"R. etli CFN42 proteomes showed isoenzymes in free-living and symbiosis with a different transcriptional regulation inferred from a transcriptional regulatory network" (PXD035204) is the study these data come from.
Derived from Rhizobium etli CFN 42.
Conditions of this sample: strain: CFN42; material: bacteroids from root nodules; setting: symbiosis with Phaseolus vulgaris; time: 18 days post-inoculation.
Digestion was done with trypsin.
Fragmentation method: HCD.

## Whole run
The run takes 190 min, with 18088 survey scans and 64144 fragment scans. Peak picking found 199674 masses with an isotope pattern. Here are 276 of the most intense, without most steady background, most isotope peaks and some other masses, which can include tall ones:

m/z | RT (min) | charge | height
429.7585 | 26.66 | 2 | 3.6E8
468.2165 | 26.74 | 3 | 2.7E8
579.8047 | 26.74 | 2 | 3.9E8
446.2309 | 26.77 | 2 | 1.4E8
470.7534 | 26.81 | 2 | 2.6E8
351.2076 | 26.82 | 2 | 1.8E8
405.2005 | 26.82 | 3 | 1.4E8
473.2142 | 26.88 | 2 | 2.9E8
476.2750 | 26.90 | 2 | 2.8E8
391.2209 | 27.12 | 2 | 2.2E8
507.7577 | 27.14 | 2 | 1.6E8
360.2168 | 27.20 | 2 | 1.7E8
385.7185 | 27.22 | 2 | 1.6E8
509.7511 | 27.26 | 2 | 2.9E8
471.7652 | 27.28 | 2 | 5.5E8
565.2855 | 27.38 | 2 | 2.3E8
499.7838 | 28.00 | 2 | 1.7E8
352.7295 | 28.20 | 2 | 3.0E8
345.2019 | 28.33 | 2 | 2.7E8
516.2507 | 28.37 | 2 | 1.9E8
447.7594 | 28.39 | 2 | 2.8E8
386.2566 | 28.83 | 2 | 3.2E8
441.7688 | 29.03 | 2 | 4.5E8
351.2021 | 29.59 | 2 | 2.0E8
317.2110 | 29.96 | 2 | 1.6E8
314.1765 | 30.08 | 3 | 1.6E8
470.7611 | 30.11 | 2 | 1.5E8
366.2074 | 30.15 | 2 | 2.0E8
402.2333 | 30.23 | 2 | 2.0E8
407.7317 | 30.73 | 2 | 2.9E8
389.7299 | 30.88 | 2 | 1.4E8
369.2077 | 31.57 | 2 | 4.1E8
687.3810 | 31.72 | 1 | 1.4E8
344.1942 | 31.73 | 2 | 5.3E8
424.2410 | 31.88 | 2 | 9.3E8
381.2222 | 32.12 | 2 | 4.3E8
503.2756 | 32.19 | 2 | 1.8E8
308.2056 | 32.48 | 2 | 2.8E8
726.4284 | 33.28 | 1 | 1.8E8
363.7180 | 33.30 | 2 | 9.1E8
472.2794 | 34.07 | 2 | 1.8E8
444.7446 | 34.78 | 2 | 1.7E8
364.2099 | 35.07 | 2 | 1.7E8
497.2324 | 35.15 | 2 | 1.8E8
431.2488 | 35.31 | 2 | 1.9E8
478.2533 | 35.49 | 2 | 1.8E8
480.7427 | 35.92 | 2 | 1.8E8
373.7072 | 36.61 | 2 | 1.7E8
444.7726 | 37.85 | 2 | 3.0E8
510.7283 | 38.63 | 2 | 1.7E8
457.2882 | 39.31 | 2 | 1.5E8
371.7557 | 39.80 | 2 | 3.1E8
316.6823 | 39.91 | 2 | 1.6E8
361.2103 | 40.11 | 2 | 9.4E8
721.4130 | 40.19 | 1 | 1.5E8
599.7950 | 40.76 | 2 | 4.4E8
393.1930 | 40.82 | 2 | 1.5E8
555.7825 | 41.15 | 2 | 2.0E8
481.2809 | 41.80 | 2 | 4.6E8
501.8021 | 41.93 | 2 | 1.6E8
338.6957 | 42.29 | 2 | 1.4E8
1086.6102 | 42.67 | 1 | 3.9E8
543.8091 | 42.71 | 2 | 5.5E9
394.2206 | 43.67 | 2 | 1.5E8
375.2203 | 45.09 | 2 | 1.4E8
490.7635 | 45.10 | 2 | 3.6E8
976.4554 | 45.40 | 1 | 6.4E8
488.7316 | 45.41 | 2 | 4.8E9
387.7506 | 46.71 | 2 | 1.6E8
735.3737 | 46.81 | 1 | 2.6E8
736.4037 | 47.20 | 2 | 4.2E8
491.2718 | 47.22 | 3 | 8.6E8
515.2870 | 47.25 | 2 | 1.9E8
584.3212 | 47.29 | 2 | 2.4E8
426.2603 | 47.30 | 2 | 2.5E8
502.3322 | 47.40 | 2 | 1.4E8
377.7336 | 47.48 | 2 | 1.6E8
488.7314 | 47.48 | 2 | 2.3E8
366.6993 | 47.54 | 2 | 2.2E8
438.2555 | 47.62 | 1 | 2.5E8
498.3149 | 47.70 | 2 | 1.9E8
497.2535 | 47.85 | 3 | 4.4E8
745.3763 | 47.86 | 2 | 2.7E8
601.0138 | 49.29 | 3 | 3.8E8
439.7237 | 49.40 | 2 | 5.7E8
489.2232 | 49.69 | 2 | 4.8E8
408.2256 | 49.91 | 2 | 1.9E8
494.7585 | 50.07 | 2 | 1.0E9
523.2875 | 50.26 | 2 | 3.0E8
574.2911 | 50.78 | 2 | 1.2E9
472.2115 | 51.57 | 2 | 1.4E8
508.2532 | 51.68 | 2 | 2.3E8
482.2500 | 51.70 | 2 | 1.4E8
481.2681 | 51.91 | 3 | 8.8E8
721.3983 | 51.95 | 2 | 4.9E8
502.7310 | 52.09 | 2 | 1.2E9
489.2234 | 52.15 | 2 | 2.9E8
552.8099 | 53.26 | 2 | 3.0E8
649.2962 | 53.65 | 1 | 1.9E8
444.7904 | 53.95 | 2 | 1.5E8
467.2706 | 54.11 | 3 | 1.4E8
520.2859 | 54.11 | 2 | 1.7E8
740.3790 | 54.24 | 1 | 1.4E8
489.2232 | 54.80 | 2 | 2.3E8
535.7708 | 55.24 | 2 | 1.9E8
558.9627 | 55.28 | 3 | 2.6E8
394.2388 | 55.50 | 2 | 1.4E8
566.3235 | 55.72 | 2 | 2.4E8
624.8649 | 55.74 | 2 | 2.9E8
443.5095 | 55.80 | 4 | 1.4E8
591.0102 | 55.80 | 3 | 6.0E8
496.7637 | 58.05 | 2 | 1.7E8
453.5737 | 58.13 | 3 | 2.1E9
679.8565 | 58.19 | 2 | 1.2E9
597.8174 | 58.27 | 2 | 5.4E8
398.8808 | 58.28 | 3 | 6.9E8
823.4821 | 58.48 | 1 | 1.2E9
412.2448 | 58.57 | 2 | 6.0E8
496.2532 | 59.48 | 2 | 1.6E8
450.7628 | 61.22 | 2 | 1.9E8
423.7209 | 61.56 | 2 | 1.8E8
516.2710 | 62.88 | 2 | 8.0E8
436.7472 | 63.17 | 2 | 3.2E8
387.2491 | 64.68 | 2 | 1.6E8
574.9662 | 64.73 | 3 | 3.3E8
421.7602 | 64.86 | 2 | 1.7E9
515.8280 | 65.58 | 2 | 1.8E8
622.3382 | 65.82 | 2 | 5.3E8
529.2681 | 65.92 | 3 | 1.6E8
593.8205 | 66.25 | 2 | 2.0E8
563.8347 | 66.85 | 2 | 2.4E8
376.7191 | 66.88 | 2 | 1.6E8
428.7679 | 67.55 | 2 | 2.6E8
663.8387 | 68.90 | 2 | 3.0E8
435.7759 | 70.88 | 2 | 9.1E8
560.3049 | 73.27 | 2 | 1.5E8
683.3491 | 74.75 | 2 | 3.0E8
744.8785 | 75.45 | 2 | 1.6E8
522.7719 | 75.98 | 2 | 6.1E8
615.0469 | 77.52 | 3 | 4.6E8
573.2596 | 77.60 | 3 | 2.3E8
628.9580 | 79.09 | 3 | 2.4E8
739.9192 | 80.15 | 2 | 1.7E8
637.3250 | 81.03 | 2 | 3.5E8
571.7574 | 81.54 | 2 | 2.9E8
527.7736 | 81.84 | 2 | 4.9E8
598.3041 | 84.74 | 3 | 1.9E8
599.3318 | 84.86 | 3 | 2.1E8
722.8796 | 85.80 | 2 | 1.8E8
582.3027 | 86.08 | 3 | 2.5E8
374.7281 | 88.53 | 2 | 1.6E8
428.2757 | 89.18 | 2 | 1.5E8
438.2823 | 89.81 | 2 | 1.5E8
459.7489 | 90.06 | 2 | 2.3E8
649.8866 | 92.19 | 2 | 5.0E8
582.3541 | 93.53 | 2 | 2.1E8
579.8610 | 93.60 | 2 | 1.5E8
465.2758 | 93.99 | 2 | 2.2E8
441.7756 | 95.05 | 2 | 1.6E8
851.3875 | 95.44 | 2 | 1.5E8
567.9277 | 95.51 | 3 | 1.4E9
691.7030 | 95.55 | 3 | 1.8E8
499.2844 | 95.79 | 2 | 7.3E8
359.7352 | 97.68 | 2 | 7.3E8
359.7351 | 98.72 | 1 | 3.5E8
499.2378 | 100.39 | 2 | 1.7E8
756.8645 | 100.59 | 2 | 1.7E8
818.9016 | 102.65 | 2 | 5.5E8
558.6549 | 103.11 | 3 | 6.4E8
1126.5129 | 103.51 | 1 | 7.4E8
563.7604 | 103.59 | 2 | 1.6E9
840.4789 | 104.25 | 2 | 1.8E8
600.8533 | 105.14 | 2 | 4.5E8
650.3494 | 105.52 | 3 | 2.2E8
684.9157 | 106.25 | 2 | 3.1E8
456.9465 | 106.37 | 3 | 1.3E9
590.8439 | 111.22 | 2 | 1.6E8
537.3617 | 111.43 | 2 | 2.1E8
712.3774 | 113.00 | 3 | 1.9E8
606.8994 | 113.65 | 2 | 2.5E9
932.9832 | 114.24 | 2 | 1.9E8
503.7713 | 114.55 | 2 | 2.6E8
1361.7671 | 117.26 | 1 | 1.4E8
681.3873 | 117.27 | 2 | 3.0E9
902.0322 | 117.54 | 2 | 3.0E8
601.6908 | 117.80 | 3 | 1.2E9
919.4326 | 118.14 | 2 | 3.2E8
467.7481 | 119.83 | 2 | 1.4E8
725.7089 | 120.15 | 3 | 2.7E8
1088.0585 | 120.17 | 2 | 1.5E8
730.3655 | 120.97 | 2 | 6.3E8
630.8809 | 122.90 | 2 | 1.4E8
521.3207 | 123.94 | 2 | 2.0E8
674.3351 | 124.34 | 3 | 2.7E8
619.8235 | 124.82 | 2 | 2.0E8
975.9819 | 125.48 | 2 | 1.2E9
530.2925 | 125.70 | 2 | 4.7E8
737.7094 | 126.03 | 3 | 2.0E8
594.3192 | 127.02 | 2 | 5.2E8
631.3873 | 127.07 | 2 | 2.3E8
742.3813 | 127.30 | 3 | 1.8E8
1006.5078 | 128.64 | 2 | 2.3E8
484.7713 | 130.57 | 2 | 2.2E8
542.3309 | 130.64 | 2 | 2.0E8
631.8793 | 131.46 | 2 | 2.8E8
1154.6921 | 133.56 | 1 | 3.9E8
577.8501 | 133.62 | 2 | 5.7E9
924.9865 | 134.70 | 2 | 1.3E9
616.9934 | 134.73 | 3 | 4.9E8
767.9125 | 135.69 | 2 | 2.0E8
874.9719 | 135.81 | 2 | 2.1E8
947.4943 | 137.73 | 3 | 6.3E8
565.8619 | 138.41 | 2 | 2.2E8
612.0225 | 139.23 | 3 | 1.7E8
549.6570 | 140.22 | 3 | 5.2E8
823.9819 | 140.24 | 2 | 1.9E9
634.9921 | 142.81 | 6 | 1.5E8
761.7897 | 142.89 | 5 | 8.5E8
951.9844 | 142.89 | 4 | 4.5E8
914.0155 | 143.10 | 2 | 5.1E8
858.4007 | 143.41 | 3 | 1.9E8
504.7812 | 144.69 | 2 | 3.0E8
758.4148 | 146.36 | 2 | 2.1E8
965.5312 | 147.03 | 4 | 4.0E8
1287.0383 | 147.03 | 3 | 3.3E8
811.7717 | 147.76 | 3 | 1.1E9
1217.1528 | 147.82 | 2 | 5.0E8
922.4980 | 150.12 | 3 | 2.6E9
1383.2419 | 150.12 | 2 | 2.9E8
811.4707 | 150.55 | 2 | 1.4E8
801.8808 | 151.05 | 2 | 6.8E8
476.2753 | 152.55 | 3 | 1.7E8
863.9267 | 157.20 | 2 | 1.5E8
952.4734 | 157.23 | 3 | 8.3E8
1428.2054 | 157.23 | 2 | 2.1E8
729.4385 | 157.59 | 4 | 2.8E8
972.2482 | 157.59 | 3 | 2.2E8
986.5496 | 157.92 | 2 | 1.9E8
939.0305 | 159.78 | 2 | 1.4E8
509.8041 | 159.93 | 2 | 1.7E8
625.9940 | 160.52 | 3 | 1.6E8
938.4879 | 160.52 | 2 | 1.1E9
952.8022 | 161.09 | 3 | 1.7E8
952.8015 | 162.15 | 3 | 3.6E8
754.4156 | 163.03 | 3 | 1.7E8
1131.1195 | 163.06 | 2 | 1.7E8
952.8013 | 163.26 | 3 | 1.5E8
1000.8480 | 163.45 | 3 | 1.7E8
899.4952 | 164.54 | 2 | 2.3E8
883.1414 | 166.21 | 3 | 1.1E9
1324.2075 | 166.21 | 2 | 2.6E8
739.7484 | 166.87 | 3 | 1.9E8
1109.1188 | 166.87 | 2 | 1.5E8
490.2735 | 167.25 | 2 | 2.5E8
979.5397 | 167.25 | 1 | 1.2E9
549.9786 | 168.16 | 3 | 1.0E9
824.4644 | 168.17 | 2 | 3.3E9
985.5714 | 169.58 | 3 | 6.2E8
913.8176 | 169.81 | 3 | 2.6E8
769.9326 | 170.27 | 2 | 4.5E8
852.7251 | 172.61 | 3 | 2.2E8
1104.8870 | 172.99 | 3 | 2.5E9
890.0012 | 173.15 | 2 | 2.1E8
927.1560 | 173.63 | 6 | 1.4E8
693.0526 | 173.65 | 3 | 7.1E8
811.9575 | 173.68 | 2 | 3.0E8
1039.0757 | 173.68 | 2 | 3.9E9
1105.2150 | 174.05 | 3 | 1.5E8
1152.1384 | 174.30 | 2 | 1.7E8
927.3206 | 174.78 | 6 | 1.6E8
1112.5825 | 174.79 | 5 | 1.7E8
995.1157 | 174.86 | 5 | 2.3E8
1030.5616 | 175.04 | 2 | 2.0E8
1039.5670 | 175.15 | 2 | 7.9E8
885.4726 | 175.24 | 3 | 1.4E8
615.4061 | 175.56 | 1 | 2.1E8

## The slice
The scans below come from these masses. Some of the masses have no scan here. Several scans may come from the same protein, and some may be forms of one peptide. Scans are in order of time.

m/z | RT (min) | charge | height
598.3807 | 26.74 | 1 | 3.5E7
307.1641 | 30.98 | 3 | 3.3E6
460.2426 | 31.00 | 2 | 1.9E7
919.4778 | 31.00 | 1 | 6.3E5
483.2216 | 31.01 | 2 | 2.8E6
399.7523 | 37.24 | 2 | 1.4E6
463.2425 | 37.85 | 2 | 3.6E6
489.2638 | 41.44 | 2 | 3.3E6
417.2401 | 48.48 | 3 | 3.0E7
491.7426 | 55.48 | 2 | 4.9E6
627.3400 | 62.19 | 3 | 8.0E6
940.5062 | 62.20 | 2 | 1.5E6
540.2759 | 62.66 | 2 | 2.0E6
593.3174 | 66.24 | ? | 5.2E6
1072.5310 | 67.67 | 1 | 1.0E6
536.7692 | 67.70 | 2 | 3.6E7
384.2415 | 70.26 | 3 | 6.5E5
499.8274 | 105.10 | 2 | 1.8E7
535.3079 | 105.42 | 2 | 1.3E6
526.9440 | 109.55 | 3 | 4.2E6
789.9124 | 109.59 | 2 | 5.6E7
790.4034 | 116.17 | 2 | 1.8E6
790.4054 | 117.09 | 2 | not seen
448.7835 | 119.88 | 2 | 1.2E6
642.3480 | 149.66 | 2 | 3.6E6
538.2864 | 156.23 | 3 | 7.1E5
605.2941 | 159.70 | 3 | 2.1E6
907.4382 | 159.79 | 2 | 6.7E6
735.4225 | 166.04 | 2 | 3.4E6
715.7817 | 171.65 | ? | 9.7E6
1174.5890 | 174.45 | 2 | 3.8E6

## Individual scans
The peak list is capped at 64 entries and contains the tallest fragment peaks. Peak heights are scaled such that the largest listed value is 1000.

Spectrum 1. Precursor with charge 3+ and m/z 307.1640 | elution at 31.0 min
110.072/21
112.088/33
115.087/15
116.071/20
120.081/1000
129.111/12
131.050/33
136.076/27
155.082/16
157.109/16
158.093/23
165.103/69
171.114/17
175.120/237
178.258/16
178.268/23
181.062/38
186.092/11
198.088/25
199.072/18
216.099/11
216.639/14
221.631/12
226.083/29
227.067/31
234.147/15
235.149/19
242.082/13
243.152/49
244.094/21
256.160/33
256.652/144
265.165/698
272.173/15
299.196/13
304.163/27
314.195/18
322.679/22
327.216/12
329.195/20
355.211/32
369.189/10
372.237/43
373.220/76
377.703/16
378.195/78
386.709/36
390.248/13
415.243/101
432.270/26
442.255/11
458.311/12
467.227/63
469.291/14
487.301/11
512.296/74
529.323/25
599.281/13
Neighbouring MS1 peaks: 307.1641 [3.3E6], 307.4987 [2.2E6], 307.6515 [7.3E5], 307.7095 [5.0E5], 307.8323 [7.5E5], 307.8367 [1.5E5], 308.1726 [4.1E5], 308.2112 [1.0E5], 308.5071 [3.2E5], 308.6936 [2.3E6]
Fragment assignments: 175.12 y1+ +R | 432.27 y3+ +TR | 216.64 y3++ | 529.32 y4+ +P | 265.17 y4++ | 322.68 y5++ +D | 386.71 y6++ +Q | 157.11 y1-H2O+ | 158.09 y1-NH3+ | 314.20 y2-NH3+ | 415.24 y3-NH3+ | 512.30 y4-NH3+ | 256.16 y4-H2O++ | 256.65 y4-NH3++ | 377.70 y6-H2O++ | 378.20 y6-NH3++ | 216.10 int QD-CO | 244.09 int QD | 355.21 int PTR | 112.09 R-NH3 immonium | 120.08 F immonium
Call: FQDPTRR - 99%
Protein: Lipid A oxidase (Involved in formation of 2-aminogluconate) protein (lpxQ, Q2KC13)

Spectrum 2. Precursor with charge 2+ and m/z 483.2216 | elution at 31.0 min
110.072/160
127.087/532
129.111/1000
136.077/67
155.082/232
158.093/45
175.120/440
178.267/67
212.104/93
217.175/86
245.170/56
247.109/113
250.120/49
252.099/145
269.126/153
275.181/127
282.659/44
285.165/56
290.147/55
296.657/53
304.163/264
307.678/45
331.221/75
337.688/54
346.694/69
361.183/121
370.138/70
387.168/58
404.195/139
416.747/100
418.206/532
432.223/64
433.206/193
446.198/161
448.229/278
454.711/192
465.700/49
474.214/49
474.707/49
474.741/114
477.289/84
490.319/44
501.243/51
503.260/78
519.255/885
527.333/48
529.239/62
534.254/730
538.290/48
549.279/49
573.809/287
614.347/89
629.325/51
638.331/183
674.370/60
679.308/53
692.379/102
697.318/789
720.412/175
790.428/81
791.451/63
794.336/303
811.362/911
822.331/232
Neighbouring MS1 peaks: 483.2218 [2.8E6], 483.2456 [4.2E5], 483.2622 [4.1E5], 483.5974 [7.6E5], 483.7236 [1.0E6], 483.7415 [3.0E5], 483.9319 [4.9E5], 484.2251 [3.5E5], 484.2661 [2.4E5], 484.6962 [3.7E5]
Fragment assignments: 175.12 y1+ +R | 304.16 y2+ +E | 433.21 y3+ +E | 534.25 y4+ +T | 697.32 y5+ +Y | 811.36 y6+ +N | 454.71 y7++ +P | 155.08 b2+ +GP | 269.13 b3+ +N | 158.09 y1-NH3+ | 679.31 y5-H2O+ | 794.34 y6-NH3+ | 446.20 y7-NH3++ | 252.10 b3-NH3+ | 127.09 a2+ | 474.21 precursor-H2O++ | 474.71 precursor-NH3++ | 212.10 int PN | 136.08 Y immonium
Call: GPNYTEER - 99%
Protein: Cytochrome-c-type synthesis protein (cycK, Q2KAP0)

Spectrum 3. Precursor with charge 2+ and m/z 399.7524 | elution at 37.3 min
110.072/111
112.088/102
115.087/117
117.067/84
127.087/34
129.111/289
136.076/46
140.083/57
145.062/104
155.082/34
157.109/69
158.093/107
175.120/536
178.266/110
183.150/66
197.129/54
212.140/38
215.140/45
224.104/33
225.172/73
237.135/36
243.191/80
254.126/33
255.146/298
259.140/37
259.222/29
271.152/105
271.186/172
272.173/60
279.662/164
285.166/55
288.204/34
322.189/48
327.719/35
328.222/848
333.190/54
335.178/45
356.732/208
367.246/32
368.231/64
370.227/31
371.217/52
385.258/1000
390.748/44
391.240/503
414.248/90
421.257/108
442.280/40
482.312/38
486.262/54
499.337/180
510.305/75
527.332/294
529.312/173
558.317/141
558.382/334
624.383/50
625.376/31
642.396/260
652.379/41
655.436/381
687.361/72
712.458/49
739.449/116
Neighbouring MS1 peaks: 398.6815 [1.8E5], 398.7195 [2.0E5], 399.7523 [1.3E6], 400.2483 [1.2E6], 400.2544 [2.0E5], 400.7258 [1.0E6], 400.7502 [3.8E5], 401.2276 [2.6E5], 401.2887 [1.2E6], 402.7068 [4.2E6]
Fragment assignments: 175.12 y1+ +R | 272.17 y2+ +P | 385.26 y3+ +L | 442.28 y4+ +G | 529.31 y5+ +S | 642.40 y6+ +L | 414.25 b4+ | 527.33 b5+ +L | 624.38 b6+ +P | 157.11 y1-H2O+ | 158.09 y1-NH3+ | 255.15 y2-NH3+ | 367.25 y3-H2O+ | 368.23 y3-NH3+ | 510.31 b5-NH3+ | 499.34 a5+ | 390.75 precursor-H2O++ | 391.24 precursor-NH3++ | 117.07 int SG-CO | 145.06 int SG | 112.09 R-NH3 immonium
Call: RLSGLPR - 99%
Protein: Cytochrome-c-type synthesis protein (cycK, Q2KAP0)

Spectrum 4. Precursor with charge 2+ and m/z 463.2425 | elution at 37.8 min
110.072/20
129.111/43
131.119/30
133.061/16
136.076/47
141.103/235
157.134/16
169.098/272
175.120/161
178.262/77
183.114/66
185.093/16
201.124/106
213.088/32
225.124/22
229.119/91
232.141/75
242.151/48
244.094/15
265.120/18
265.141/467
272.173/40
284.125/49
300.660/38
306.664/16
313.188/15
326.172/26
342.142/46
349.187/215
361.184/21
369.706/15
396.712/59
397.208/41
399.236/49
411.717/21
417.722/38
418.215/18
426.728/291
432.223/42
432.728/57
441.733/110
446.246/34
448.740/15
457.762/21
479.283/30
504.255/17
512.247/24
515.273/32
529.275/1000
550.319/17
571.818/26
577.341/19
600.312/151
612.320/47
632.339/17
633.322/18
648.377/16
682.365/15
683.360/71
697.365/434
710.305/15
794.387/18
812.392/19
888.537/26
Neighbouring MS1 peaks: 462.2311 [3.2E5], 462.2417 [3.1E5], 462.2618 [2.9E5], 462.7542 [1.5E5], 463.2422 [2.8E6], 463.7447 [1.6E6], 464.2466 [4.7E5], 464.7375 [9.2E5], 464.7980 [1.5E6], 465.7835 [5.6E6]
Fragment assignments: 175.12 y1+ +R | 232.14 y2+ +G | 361.18 y3+ +E | 432.22 y4+ +A | 529.28 y5+ +P | 265.14 y5++ | 600.31 y6+ +A | 300.66 y6++ | 697.37 y7+ +P | 349.19 y7++ | 812.39 y8+ +D | 229.12 b2+ +LD | 326.17 b3+ +P | 397.21 b4+ +A | 512.25 y5-NH3+ | 794.39 y8-H2O+ | 201.12 a2+ | 141.10 int PA-CO | 169.10 int PA | 185.09 int DP-CO | 213.09 int DP | 284.13 int DPA
Call: LDPAPAEGR - 99%
Protein: Cytochrome-c-type synthesis protein (cycK, Q2KAP0)

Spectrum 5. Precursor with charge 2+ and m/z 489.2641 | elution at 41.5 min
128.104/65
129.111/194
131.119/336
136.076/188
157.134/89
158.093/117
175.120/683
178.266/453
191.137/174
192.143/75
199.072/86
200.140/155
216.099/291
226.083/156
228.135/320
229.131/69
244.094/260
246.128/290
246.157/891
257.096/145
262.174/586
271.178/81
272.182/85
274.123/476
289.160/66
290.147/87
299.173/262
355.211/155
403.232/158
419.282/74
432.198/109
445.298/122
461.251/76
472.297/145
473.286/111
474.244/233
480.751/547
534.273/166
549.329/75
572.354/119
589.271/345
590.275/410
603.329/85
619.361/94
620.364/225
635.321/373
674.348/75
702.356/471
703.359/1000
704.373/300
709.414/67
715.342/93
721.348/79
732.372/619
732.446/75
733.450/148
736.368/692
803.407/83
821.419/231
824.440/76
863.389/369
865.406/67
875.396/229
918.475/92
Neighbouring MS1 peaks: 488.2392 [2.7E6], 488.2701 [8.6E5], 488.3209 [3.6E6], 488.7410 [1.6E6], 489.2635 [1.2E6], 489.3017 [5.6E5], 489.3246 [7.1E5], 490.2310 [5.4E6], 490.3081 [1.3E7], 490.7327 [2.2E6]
Fragment assignments: 175.12 y1+ +R | 246.16 y2+ +A | 674.35 y6+ | 821.42 y7+ +F | 603.33 b5+ | 732.37 b6+ +E | 803.41 b7+ +A | 158.09 y1-NH3+ | 229.13 y2-NH3+ | 715.34 b6-NH3+ | 704.37 a6+ | 480.75 precursor-NH3++
Call: RFGEIEAR - 80%
Protein: Peptide chain release factor 1 (prfA, Q2K3T1), if the peptide is right
Further peaks fit a co-eluting peptide: NETTMIDR, 2+, precursor 490.23. Ions: 244.09 b2+ | 290.15 y2+ | 403.23 y3+ | 534.27 y4+ | 635.32 y5+ | 736.37 y6+

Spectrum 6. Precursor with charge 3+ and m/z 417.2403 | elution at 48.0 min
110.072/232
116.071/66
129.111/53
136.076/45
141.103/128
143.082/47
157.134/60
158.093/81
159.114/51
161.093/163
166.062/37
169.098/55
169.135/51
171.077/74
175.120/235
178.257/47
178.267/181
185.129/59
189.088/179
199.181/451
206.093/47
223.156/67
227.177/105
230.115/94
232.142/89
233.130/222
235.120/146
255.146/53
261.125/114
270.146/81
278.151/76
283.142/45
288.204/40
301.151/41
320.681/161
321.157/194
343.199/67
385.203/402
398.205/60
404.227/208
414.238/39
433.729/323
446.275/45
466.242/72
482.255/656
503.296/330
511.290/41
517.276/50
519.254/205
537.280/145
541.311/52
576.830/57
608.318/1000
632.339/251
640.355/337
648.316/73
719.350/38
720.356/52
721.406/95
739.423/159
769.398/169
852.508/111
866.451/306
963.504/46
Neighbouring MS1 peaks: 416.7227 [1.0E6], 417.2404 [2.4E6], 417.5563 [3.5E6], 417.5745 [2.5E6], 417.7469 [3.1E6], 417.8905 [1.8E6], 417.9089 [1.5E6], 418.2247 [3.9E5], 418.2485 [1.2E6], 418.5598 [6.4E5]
Fragment assignments: nothing assigned
Call: no reliable match
Part of the spectrum fits: TSVPPHIDAGTR, 3+, precursor 417.56. Ions: 175.12 y1+ | 189.09 b2+ | 404.23 y4+ | 519.25 y5+ | 632.34 y6+ | 769.40 y7+ | 866.45 y8+ | 963.50 y9+

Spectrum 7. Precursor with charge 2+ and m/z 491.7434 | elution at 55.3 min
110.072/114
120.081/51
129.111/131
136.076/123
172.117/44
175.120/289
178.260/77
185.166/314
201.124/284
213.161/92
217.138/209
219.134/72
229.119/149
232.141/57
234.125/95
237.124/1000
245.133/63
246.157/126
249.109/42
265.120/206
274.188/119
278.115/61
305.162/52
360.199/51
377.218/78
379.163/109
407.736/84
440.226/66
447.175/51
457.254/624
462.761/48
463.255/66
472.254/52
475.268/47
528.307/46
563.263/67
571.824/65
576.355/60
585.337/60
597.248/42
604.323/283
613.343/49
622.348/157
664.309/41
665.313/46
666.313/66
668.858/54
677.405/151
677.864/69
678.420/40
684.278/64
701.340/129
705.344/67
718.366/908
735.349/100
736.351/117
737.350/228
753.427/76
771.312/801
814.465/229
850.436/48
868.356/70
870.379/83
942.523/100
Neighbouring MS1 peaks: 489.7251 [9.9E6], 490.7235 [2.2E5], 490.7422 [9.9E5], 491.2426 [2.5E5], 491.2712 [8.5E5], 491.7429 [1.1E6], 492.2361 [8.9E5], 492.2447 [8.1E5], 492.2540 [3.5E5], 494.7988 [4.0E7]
Fragment assignments: 175.12 y1+ +R | 232.14 y2+ +G | 360.20 y3+ +Q | 457.25 y4+ +P | 604.32 y5+ +F | 718.37 y6+ +N | 265.12 b2+ +TY | 379.16 b3+ +N | 440.23 y4-NH3+ | 701.34 y6-NH3+ | 237.12 a2+ | 278.12 int YN | 120.08 F immonium | 136.08 Y immonium
Call: TYNFPQGR - 99%
Protein: Peptide chain release factor 1 (prfA, Q2K3T1)

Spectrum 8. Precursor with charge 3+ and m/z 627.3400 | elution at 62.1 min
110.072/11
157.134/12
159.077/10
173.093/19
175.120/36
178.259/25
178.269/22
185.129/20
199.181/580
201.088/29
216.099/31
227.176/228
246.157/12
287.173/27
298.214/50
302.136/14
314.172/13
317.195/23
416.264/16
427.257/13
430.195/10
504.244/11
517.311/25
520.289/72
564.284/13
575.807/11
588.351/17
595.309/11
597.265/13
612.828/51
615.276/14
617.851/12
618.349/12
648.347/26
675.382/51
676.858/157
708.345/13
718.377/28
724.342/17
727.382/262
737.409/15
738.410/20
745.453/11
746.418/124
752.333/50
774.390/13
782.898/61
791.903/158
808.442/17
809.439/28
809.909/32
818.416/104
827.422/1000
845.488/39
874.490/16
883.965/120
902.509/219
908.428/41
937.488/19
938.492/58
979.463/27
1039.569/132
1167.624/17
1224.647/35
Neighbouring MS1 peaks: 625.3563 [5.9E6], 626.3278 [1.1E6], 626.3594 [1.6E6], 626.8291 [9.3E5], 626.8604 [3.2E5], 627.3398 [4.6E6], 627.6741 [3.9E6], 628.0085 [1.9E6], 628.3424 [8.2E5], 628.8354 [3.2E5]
Fragment assignments: 175.12 y1+ +R | 246.16 y2+ +A | 317.20 y3+ +A | 416.26 y4+ +V | 517.31 y5+ +T | 588.35 y6+ +A | 675.38 y7+ +S | 746.42 y8+ +A | 845.49 y9+ +V | 902.51 y10+ +G | 1039.57 y11+ +H | 520.29 y11++ | 1167.62 y12+ +Q | 1224.65 y13+ +G | 612.83 y13++ | 648.35 y14++ +A | 676.86 y15++ +G | 727.38 y16++ +T | 791.90 y17++ +E | 827.42 y18++ +A | 883.97 y19++ +I | 227.18 b2+ +II | 298.21 b3+ +A | 427.26 b4+ +E | 575.81 y12-NH3++ | 718.38 y16-H2O++ | 782.90 y17-H2O++ | 818.42 y18-H2O++ | 199.18 a2+ | 157.13 int IA-CO | 159.08 int TG | 173.09 int AT | 185.13 int IA | 201.09 int AE | 302.14 int AET | 314.17 int IAE | 110.07 H immonium
Call: IIAETGAGQHGVASATVAAR - 99%
Protein: Tryptophan synthase beta chain (trpB, Q2KE82)

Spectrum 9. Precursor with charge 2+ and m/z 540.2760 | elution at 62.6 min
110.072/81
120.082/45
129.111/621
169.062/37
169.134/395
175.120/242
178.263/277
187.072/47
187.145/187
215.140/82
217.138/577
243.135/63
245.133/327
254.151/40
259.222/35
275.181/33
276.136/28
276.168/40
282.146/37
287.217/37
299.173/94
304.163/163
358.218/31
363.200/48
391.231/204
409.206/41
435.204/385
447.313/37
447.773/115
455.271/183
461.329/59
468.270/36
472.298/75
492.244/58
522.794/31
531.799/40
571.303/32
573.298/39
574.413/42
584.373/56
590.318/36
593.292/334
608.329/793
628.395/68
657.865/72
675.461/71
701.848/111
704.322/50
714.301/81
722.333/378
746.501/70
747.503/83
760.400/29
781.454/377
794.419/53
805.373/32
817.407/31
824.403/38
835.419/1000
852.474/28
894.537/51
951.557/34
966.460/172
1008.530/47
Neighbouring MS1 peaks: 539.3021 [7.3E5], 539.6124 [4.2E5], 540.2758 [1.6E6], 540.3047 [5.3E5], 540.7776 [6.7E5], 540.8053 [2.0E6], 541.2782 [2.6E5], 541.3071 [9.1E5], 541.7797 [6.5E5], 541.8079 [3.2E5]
Fragment assignments: 175.12 y1+ +R | 276.17 y2+ +T | 363.20 y3+ +S | 492.24 y4+ +E | 593.29 y5+ +T | 722.33 y6+ +E | 835.42 y7+ +L | 966.46 y8+ +M | 245.13 b2+ +LM | 358.22 b3+ +L | 704.32 y6-H2O+ | 817.41 y7-H2O+ | 409.21 y7-H2O++ | 217.14 a2+
Call: LMLETESTR - 99%
Protein: Sulfolipid biosynthesis protein (sqdC, Q2K4L0)

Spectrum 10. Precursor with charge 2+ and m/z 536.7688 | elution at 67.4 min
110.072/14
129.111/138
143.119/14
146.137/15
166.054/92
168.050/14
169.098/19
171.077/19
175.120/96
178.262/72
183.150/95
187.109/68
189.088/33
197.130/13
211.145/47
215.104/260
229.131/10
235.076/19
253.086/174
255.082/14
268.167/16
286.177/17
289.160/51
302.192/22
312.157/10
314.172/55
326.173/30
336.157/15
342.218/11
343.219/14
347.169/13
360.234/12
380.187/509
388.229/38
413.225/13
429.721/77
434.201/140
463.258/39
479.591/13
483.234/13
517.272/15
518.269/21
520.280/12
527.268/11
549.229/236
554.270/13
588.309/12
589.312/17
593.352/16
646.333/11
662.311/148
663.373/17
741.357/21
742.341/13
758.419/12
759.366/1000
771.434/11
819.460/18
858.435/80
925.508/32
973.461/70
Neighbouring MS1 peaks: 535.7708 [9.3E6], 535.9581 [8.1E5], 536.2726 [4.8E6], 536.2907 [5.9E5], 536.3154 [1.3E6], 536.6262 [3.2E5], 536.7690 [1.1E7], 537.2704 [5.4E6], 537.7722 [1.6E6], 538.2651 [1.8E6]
Fragment assignments: 175.12 y1+ +R | 347.17 y3+ +GD | 434.20 y4+ +S | 549.23 y5+ +D | 662.31 y6+ +I | 759.37 y7+ +P | 380.19 y7++ | 858.44 y8+ +V | 429.72 y8++ | 973.46 y9+ +D | 215.10 b2+ +VD | 314.17 b3+ +V | 741.36 y7-H2O+ | 742.34 y7-NH3+ | 187.11 a2+ | 286.18 a3+ | 183.15 int PI-CO | 197.13 int VP | 211.15 int PI | 312.16 int DVP | 326.17 int PID
Call: VDVPIDSGDR - 99%
Protein: Lipid A oxidase (Involved in formation of 2-aminogluconate) protein (lpxQ, Q2KC13)

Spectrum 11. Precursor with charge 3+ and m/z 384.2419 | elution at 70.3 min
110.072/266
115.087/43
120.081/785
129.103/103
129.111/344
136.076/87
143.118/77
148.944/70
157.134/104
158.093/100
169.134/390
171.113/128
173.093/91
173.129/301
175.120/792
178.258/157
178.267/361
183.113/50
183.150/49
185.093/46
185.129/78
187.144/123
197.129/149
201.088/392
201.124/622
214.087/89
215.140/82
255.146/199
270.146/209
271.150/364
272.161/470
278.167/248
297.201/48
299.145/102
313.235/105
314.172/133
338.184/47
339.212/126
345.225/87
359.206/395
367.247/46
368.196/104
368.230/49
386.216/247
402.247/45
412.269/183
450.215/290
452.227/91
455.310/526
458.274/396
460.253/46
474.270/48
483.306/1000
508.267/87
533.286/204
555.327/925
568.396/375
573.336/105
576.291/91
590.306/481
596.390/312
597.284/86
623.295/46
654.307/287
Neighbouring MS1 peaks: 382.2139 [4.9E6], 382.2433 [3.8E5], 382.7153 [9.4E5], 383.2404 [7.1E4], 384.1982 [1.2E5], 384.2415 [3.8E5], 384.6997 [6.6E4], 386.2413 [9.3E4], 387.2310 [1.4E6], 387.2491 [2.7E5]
Fragment assignments: 175.12 y1+ +R | 359.21 y3+ +SP | 458.27 y4+ +V | 555.33 y5+ +P | 278.17 y5++ | 412.27 b4+ | 483.31 b5+ +A | 596.39 b6+ +L | 158.09 y1-NH3+ | 255.15 y2-NH3+ | 313.24 a3+ | 455.31 a5+ | 568.40 a6+
Call: RLAAALPVSPR - 90%
Protein: Sulfolipid biosynthesis protein (sqdC, Q2K4L0)

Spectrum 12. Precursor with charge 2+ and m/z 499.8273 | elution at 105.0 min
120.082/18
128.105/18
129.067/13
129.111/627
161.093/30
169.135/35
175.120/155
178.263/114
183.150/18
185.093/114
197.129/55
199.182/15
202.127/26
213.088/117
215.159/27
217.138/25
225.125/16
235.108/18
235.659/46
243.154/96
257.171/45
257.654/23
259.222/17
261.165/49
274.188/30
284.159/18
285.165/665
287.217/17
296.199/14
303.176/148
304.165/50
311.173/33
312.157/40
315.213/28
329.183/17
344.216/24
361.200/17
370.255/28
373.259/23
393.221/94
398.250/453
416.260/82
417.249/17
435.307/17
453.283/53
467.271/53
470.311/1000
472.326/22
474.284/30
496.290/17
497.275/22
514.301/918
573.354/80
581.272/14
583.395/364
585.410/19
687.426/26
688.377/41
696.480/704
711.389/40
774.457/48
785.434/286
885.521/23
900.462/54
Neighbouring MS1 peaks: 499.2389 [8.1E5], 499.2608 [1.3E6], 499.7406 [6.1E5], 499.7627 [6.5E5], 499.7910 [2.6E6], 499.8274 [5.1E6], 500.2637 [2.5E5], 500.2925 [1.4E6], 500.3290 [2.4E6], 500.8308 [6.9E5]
Fragment assignments: nothing assigned
Call: no peptide assigned

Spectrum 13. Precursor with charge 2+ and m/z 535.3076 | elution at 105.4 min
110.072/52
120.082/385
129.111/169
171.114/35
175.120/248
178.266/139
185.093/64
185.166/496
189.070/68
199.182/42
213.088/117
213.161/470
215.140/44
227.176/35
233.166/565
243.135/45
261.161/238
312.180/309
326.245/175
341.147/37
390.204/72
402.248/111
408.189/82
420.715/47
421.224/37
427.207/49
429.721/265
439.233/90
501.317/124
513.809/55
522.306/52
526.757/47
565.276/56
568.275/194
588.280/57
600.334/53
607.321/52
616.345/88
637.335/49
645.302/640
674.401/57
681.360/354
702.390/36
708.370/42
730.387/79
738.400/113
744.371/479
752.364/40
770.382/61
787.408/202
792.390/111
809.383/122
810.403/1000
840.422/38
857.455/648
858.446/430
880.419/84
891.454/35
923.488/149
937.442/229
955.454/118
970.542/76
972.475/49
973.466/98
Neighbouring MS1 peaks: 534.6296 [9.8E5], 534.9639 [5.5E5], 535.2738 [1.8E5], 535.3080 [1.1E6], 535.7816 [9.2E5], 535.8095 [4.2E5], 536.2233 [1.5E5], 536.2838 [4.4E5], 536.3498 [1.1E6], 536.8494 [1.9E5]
Fragment assignments: 175.12 y1+ +R | 588.28 y4+ +YYS | 645.30 y5+ +G | 744.37 y6+ +V | 857.46 y7+ +L | 970.54 y8+ +L | 213.16 b2+ +VL | 326.25 b3+ +L | 408.19 y3-NH3+ | 840.42 y7-NH3+ | 420.72 y7-NH3++ | 185.17 a2+
Call: VLLVGYYSR - 99%
Protein: RNA polymerase sigma factor protein, ECF family (RHE_PF00056, Q2JZN6)
Further peaks fit a co-eluting peptide: FLEIETYR, 2+, precursor 535.78. Ions: 261.16 b2+ | 390.20 b3+ | 439.23 y3+ | 568.28 y4+ | 681.36 y5+ | 810.40 y6+ | 923.49 y7+

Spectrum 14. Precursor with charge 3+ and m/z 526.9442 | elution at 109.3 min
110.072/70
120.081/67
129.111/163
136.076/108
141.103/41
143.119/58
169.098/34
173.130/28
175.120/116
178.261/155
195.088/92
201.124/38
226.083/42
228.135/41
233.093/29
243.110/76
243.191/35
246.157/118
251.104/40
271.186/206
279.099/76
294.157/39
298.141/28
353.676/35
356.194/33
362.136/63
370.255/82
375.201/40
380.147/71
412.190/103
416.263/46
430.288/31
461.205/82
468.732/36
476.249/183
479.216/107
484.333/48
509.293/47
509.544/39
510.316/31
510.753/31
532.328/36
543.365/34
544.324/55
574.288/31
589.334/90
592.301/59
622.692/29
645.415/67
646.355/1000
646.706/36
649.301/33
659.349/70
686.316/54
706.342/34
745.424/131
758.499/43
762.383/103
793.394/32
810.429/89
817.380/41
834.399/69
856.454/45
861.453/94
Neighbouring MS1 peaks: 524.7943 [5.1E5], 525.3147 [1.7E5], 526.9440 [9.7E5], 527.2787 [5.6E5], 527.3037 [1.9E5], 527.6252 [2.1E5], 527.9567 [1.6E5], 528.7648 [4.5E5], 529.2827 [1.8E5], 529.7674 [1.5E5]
Fragment assignments: 175.12 y1+ +R | 246.16 y2+ +A | 375.20 y3+ +E | 476.25 y4+ +T | 589.33 y5+ +I | 646.36 y6+ +G | 745.42 y7+ +V | 279.10 b2+ +YD | 380.15 b3+ +T | 479.22 b4+ +V | 592.30 b5+ +I | 706.34 b6+ +N | 834.40 b7+ +Q | 856.45 y8-NH3+ | 362.14 b3-H2O+ | 461.21 b4-H2O+ | 574.29 b5-H2O+ | 817.38 b7-NH3+ | 251.10 a2+ | 173.13 int TV-CO | 201.12 int TV | 228.14 int IN | 243.11 int NQ | 356.19 int INQ | 136.08 Y immonium
Call: YDTVINQVGITEAR - 99%
Protein: Probable amino acid ABC transporter, substrate-binding protein (RHE_CH04006, Q2K336)

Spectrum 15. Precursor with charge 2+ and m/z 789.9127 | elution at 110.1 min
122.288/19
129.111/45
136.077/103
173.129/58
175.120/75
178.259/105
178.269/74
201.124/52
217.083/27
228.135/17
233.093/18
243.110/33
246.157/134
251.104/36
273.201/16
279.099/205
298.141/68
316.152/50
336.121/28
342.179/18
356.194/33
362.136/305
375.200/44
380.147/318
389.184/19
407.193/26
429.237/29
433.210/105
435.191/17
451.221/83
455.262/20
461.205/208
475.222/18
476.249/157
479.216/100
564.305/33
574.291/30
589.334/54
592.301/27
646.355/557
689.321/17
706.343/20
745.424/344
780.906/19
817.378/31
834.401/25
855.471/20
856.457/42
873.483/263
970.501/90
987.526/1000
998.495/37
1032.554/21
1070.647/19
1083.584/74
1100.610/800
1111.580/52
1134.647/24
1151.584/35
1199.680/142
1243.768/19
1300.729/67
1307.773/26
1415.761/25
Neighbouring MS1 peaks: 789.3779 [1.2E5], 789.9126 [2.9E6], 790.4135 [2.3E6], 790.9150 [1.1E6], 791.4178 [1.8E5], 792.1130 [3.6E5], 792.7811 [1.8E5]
Same neutral mass as scan 14, in a different charge state. Shared peaks include scan 14's b7+, y1+, y2+, y3+, y4+, y5+, y6+ and y7+.
Fragment assignments: 175.12 y1+ +R | 246.16 y2+ +A | 375.20 y3+ +E | 476.25 y4+ +T | 589.33 y5+ +I | 646.36 y6+ +G | 745.42 y7+ +V | 873.48 y8+ +Q | 987.53 y9+ +N | 1100.61 y10+ +I | 1199.68 y11+ +V | 1300.73 y12+ +T | 1415.76 y13+ +D | 279.10 b2+ +YD | 380.15 b3+ +T | 479.22 b4+ +V | 592.30 b5+ +I | 706.34 b6+ +N | 834.40 b7+ +Q | 855.47 y8-H2O+ | 856.46 y8-NH3+ | 970.50 y9-NH3+ | 1083.58 y10-NH3+ | 362.14 b3-H2O+ | 461.21 b4-H2O+ | 574.29 b5-H2O+ | 689.32 b6-NH3+ | 817.38 b7-NH3+ | 251.10 a2+ | 451.22 a4+ | 564.31 a5+ | 780.91 precursor-H2O++ | 173.13 int TV-CO | 201.12 int TV | 217.08 int DT | 228.14 int IN | 243.11 int NQ | 298.14 int DTV-H2O | 316.15 int DTV | 342.18 int NQV | 356.19 int INQ | 429.24 int DTVI | 455.26 int VINQ | 136.08 Y immonium
Call: YDTVINQVGITEAR - 99%
Protein: Probable amino acid ABC transporter, substrate-binding protein (RHE_CH04006, Q2K336)

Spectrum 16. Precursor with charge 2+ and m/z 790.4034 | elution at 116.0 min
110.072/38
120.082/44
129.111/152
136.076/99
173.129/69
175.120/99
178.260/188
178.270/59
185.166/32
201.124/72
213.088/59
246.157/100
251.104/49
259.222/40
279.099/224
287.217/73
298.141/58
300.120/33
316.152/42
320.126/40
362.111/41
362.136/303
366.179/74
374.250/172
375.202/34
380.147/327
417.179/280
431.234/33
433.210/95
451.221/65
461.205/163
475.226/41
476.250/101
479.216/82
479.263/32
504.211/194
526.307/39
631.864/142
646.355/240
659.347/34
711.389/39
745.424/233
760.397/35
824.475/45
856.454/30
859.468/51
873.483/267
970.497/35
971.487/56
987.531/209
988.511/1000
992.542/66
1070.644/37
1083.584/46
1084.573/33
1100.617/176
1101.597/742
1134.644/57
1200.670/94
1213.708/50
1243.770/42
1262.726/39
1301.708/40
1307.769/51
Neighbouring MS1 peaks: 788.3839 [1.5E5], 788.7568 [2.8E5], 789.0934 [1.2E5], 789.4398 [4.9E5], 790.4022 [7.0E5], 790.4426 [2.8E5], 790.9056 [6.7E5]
Against scan 15, this peptide measures about 0.98 Da heavier. Shared peaks include that scan's b4+, y1+, y2+, y3+, y4+, y6+, y7+ and y8+. Moved by the same mass: that scan's y9+ to 988.51, y10+ to 1101.60, y11+ to 1200.67, y12+ to 1301.71.
Fragment assignments: 175.12 y1+ +R | 246.16 y2+ +A | 375.20 y3+ +E | 476.25 y4+ +T | 646.36 y6+ +GI | 745.42 y7+ +V | 873.48 y8+ +Q | 988.51 y9+ +N(+0.98) | 1101.60 y10+ +I | 1200.67 y11+ +V | 1301.71 y12+ +T | 279.10 b2+ +YD | 380.15 b3+ +T | 479.22 b4+ +V | 856.45 y8-NH3+ | 970.50 y9-H2O+ | 971.49 y9-NH3+ | 1083.58 y10-H2O+ | 1084.57 y10-NH3+ | 362.14 b3-H2O+ | 461.21 b4-H2O+ | 251.10 a2+ | 451.22 a4+ | 173.13 int TV-CO | 201.12 int TV | 298.14 int DTV-H2O | 316.15 int DTV | 136.08 Y immonium
Call: YDTVIN(+0.98)QVGITEAR - 98%
Protein: Probable amino acid ABC transporter, substrate-binding protein (RHE_CH04006, Q2K336)

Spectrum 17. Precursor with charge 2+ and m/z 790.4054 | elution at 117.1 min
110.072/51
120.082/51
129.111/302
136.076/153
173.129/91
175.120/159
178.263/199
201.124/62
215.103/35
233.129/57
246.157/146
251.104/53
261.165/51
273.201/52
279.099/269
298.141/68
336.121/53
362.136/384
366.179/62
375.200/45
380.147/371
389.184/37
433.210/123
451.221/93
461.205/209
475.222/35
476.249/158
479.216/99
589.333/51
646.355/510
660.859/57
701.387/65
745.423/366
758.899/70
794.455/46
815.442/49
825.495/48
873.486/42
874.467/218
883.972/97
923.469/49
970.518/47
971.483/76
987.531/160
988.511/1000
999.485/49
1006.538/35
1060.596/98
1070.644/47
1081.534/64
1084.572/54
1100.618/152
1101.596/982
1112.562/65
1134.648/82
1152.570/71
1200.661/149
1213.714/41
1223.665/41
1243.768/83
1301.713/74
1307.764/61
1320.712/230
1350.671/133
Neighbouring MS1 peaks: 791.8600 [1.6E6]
The same precursor as scan 16. A modification may sit on another residue here, which would move the fragments between the two sites. Recurring here: that scan's y3+, y4+, y6+, y7+, y9+, y10+, y11+ and y12+.
Fragment assignments: 175.12 y1+ +R | 246.16 y2+ +A | 375.20 y3+ +E | 476.25 y4+ +T | 589.33 y5+ +I | 646.36 y6+ +G | 745.42 y7+ +V | 874.47 y8+ +Q(+0.98) | 988.51 y9+ +N | 1101.60 y10+ +I | 1200.66 y11+ +V | 1301.71 y12+ +T | 279.10 b2+ +YD | 380.15 b3+ +T | 479.22 b4+ +V | 971.48 y9-NH3+ | 1084.57 y10-NH3+ | 362.14 b3-H2O+ | 461.21 b4-H2O+ | 251.10 a2+ | 451.22 a4+ | 173.13 int TV-CO | 201.12 int TV | 136.08 Y immonium
Call: YDTVINQ(+0.98)VGITEAR - 90% or YDTVIN(+0.98)QVGITEAR - 10%
Same sequence; the site is what is uncertain.
Protein: Probable amino acid ABC transporter, substrate-binding protein (RHE_CH04006, Q2K336)

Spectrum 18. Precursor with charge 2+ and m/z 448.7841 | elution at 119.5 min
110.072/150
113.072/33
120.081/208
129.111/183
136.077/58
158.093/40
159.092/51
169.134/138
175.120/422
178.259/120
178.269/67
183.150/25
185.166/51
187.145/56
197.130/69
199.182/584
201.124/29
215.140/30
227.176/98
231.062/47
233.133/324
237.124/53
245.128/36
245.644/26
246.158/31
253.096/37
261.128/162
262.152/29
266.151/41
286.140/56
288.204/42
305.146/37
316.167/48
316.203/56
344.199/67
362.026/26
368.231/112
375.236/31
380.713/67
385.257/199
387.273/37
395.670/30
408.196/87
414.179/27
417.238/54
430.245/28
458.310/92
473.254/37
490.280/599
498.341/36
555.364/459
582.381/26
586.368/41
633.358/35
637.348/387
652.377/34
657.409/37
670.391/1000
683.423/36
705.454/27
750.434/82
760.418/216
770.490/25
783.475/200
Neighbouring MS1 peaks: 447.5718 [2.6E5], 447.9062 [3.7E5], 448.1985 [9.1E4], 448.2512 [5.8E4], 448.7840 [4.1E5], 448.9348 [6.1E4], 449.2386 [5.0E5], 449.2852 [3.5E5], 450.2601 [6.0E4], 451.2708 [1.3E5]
Fragment assignments: 175.12 y1+ +R | 288.20 y2+ +L | 385.26 y3+ +P | 498.34 y4+ +L | 555.36 y5+ +G | 670.39 y6+ +D | 783.48 y7+ +L | 227.18 b2+ +LL | 158.09 y1-NH3+ | 368.23 y3-NH3+ | 652.38 y6-H2O+ | 199.18 a2+ | 286.14 int LDG
Call: LLDGLPLR - 99%
Protein: RNA polymerase sigma factor protein, ECF family (RHE_PF00056, Q2JZN6)
Further peaks fit a co-eluting peptide: M(+15.99)LFPFAR, 2+, precursor 449.24. Ions: 246.16 y2+ | 261.13 b2+ | 408.20 b3+ | 490.28 y4+ | 637.35 y5+ | 750.43 y6+

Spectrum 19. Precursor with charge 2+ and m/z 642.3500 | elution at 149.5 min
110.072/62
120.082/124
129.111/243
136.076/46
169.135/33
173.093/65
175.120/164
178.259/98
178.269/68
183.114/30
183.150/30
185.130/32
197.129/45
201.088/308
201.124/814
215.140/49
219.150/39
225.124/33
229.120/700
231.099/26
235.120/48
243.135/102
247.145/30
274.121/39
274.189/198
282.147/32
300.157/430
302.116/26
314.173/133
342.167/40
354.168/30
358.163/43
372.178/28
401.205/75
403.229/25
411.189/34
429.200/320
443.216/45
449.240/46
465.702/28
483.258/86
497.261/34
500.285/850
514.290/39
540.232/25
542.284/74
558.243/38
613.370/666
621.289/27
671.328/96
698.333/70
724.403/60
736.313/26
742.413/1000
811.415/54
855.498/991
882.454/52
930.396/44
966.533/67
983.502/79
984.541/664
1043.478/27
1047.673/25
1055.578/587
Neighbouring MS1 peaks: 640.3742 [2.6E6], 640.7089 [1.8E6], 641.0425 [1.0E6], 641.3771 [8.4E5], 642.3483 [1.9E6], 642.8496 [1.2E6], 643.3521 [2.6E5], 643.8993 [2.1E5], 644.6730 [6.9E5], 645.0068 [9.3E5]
Fragment assignments: 175.12 y1+ +R | 274.19 y2+ +V | 403.23 y3+ +E | 500.29 y4+ +P | 613.37 y5+ +L | 742.41 y6+ +E | 855.50 y7+ +L | 984.54 y8+ +E | 1055.58 y9+ +A | 229.12 b2+ +DL | 300.16 b3+ +A | 429.20 b4+ +E | 542.28 b5+ +L | 671.33 b6+ +E | 483.26 y4-NH3+ | 724.40 y6-H2O+ | 966.53 y8-H2O+ | 282.15 b3-H2O+ | 411.19 b4-H2O+ | 201.12 a2+ | 401.21 a4+ | 514.29 a5+ | 173.09 int AE-CO | 185.13 int LA | 201.09 int AE | 215.14 int EL-CO | 225.12 int EL-H2O | 243.14 int EL | 314.17 int LAE | 354.17 int ELE-H2O | 372.18 int ELE | 443.22 int AELE
Call: DLAELELPEVR - 99%
Protein: Peptide chain release factor 1 (prfA, Q2K3T1)

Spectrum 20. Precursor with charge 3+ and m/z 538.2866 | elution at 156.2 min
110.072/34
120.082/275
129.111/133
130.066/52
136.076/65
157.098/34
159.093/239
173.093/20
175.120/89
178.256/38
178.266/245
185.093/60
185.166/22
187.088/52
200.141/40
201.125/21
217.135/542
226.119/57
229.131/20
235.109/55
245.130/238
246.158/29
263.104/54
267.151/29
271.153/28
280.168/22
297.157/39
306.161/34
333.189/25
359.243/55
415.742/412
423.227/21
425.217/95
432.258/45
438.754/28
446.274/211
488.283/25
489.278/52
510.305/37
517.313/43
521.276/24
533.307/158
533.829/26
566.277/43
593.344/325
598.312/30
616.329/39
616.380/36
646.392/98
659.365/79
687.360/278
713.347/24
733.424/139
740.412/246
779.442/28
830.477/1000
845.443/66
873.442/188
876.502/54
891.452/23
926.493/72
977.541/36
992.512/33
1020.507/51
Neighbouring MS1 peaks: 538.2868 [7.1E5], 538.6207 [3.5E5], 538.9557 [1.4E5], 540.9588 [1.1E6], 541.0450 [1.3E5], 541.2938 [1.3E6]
Fragment assignments: 175.12 y1+ +R | 246.16 y2+ +A | 359.24 y3+ +I | 446.27 y4+ +S | 593.34 y5+ +F | 740.41 y6+ +F | 926.49 y7+ +W | 271.15 b2+ +NR | 616.33 b5+ +PFT | 687.36 b6+ +A | 873.44 b7+ +W | 1020.51 b8+ +F | 229.13 y2-NH3+ | 598.31 b5-H2O+ | 659.37 a6+ | 845.44 a7+ | 992.51 a8+ | 120.08 F immonium | 159.09 W immonium
Call: NRPFTAWFFSIAR - 99%
Protein: RNA polymerase sigma factor protein, ECF family (RHE_PF00056, Q2JZN6)

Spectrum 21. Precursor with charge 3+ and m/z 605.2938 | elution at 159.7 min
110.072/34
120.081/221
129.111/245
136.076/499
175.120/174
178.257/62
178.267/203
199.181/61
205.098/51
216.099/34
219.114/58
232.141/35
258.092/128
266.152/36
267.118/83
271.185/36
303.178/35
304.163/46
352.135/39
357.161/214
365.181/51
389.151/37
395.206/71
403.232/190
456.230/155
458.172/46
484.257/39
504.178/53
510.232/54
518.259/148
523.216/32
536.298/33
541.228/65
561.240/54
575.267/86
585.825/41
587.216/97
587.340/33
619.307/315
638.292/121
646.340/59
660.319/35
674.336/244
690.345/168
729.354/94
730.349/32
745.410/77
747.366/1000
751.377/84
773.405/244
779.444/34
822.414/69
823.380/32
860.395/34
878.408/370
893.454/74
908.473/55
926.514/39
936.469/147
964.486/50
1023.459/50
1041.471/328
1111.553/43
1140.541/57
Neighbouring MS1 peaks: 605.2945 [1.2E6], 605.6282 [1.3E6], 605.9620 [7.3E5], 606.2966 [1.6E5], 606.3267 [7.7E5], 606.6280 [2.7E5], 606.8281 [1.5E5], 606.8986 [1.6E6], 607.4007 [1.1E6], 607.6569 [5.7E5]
Fragment assignments: 175.12 y1+ +R | 304.16 y2+ +E | 403.23 y3+ +V | 518.26 y4+ +D | 619.31 y5+ +T | 690.35 y6+ +A | 747.37 y7+ +G | 878.41 y8+ +M | 1041.47 y9+ +Y | 1140.54 y10+ +V | 205.10 b2+ +FG | 575.27 b5+ +LPC(+57.02) | 674.34 b6+ +V | 773.41 b7+ +V | 936.47 b8+ +Y | 729.35 y7-H2O+ | 365.18 y7-H2O++ | 860.40 y8-H2O+ | 1023.46 y9-H2O+ | 646.34 a6+ | 745.41 a7+ | 908.47 a8+ | 258.09 int PC(+57.02) | 352.14 int YMG | 357.16 int PC(+57.02)V | 456.23 int PC(+57.02)VV | 120.08 F immonium | 136.08 Y immonium
Call: FGLPC(+57.02)VVYMGATDVER - 99%
Protein: Tryptophan synthase beta chain (trpB, Q2KE82)

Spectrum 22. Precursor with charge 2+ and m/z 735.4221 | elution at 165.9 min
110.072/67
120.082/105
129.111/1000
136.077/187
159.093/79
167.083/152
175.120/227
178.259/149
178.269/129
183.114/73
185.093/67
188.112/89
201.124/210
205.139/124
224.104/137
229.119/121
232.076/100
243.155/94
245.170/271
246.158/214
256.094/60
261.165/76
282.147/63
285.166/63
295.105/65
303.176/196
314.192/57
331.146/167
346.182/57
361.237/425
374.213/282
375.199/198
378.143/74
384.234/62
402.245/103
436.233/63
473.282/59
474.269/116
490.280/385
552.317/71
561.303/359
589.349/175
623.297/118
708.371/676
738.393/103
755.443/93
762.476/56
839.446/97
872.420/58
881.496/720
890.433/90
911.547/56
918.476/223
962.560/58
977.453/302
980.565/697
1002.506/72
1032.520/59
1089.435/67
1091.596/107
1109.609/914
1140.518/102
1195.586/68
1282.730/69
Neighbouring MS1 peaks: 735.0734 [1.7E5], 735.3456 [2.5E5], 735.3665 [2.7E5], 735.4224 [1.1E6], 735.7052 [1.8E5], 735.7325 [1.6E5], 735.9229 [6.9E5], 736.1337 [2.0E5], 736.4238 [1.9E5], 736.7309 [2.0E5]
Fragment assignments: nothing assigned
Call: no confident match
Part of the spectrum fits: IGFDDMHDTGIYTWTYLR, 3+, precursor 735.35. Ions: 175.12 y1+ | 552.32 y4+ | 738.39 y5+ | 839.45 y6+ | 1002.51 y7+ | 1089.44 b10+

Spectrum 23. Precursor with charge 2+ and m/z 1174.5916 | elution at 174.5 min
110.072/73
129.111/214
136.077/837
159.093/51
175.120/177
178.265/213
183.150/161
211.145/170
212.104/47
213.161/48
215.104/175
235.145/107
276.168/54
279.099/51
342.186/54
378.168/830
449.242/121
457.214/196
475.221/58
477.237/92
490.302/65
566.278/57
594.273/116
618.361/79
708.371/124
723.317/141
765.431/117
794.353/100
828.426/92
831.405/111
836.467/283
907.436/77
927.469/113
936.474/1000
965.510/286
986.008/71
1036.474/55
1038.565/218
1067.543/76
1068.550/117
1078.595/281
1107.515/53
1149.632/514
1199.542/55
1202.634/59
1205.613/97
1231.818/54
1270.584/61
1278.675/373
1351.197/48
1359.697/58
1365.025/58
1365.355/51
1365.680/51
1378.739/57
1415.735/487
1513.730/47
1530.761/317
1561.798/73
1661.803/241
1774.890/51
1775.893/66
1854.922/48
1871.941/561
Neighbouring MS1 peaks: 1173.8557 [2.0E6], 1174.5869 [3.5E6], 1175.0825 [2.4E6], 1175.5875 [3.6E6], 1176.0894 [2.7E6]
Fragment assignments: 175.12 y1+ +R | 276.17 y2+ +T | 490.30 y4+ +TL | 618.36 y5+ +Q | 765.43 y6+ +F | 836.47 y7+ +A | 965.51 y8+ +E | 1078.60 y9+ +L | 1149.63 y10+ +A | 1278.68 y11+ +E | 1415.74 y12+ +H | 708.37 y12++ | 1530.76 y13+ +D | 1661.80 y14+ +M | 831.41 y14++ | 1774.89 y15+ +I | 1871.94 y16+ +P | 936.47 y16++ | 986.01 y17++ +V | 1067.54 y18++ +Y | 215.10 b2+ +VD | 378.17 b3+ +Y | 477.24 b4+ +V | 1199.54 b10+ | 1270.58 b11+ +A | 1513.73 y13-NH3+ | 1854.92 y16-NH3+ | 927.47 y16-H2O++ | 449.24 a4+ | 183.15 int PI-CO | 211.15 int PI | 279.10 int DY | 342.19 int PIM | 457.21 int PIMD | 475.22 int DYVP | 594.27 int PIMDH | 723.32 int PIMDHE | 110.07 H immonium | 136.08 Y immonium | 1775.89 y15+ M+1
Call: VDYVPIMDHEALEAFQTLTR - 99%
Protein: Tryptophan synthase beta chain (trpB, Q2KE82)

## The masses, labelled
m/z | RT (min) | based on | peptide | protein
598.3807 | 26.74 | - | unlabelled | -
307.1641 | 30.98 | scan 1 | FQDPTRR | lpxQ
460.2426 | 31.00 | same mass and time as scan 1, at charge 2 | FQDPTRR | lpxQ
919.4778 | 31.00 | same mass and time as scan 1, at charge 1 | FQDPTRR | lpxQ
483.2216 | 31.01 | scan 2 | GPNYTEER | cycK
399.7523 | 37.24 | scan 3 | RLSGLPR | cycK
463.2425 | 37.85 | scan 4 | LDPAPAEGR | cycK
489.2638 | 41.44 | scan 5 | RFGEIEAR (uncertain) | prfA, if the peptide is right
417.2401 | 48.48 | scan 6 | unlabelled | -
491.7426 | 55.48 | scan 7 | TYNFPQGR | prfA
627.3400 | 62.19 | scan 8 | IIAETGAGQHGVASATVAAR | trpB
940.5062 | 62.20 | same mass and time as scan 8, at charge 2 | IIAETGAGQHGVASATVAAR | trpB
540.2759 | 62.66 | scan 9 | LMLETESTR | sqdC
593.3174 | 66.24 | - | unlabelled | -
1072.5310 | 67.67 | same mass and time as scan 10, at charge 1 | VDVPIDSGDR | lpxQ
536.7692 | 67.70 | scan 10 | VDVPIDSGDR | lpxQ
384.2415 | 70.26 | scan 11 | RLAAALPVSPR | sqdC
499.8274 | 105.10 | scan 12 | unlabelled | -
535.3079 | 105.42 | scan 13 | VLLVGYYSR | RNA polymerase sigma factor protein, ECF family (Q2JZN6)
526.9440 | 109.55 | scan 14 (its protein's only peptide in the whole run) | YDTVINQVGITEAR | Probable amino acid ABC transporter, substrate-binding protein (Q2K336) (rests on one peptide)
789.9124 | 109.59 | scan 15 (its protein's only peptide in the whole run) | YDTVINQVGITEAR | Probable amino acid ABC transporter, substrate-binding protein (Q2K336) (rests on one peptide)
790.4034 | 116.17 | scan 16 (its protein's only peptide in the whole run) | YDTVIN(+0.98)QVGITEAR | Probable amino acid ABC transporter, substrate-binding protein (Q2K336) (rests on one peptide)
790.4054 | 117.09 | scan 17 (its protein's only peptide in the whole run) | YDTVINQ(+0.98)VGITEAR (site uncertain) | Probable amino acid ABC transporter, substrate-binding protein (Q2K336) (rests on one peptide)
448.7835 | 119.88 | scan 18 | LLDGLPLR | RNA polymerase sigma factor protein, ECF family (Q2JZN6)
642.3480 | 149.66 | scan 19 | DLAELELPEVR | prfA
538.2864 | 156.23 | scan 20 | NRPFTAWFFSIAR | RNA polymerase sigma factor protein, ECF family (Q2JZN6)
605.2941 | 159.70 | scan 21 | FGLPC(+57.02)VVYMGATDVER | trpB
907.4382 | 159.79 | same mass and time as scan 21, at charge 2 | FGLPC(+57.02)VVYMGATDVER | trpB
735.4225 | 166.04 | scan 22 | unlabelled | -
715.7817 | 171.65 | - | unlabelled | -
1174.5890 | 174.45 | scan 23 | VDYVPIMDHEALEAFQTLTR | trpB

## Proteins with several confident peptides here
- Scans 1 and 10: 2 peptides of Lipid A oxidase (Involved in formation of 2-aminogluconate) protein (lpxQ, Q2KC13). These scans cover residues 129-135 and 197-206 of its 224 residues.
- Scans 2, 3 and 4: 3 peptides of Cytochrome-c-type synthesis protein (cycK, Q2KAP0). These scans cover residues 150-158, 485-491 and 547-554 of its 664 residues.
- Scans 7 and 19: 2 peptides of Peptide chain release factor 1 (prfA, Q2K3T1). These scans cover residues 77-87 and 308-315 of its 359 residues. Scan 5 may belong here too.
- Scans 8, 21 and 23: 3 peptides of Tryptophan synthase beta chain (trpB, Q2KE82). These scans cover residues 118-153 and 334-353 of its 406 residues.
- Scans 9 and 11: 2 peptides of Sulfolipid biosynthesis protein (sqdC, Q2K4L0). These scans cover residues 187-195 and 263-273 of its 295 residues.
- Scans 13, 18 and 20: 3 peptides of RNA polymerase sigma factor protein, ECF family (RHE_PF00056, Q2JZN6). These scans cover residues 34-42, 73-85 and 127-134 of its 182 residues.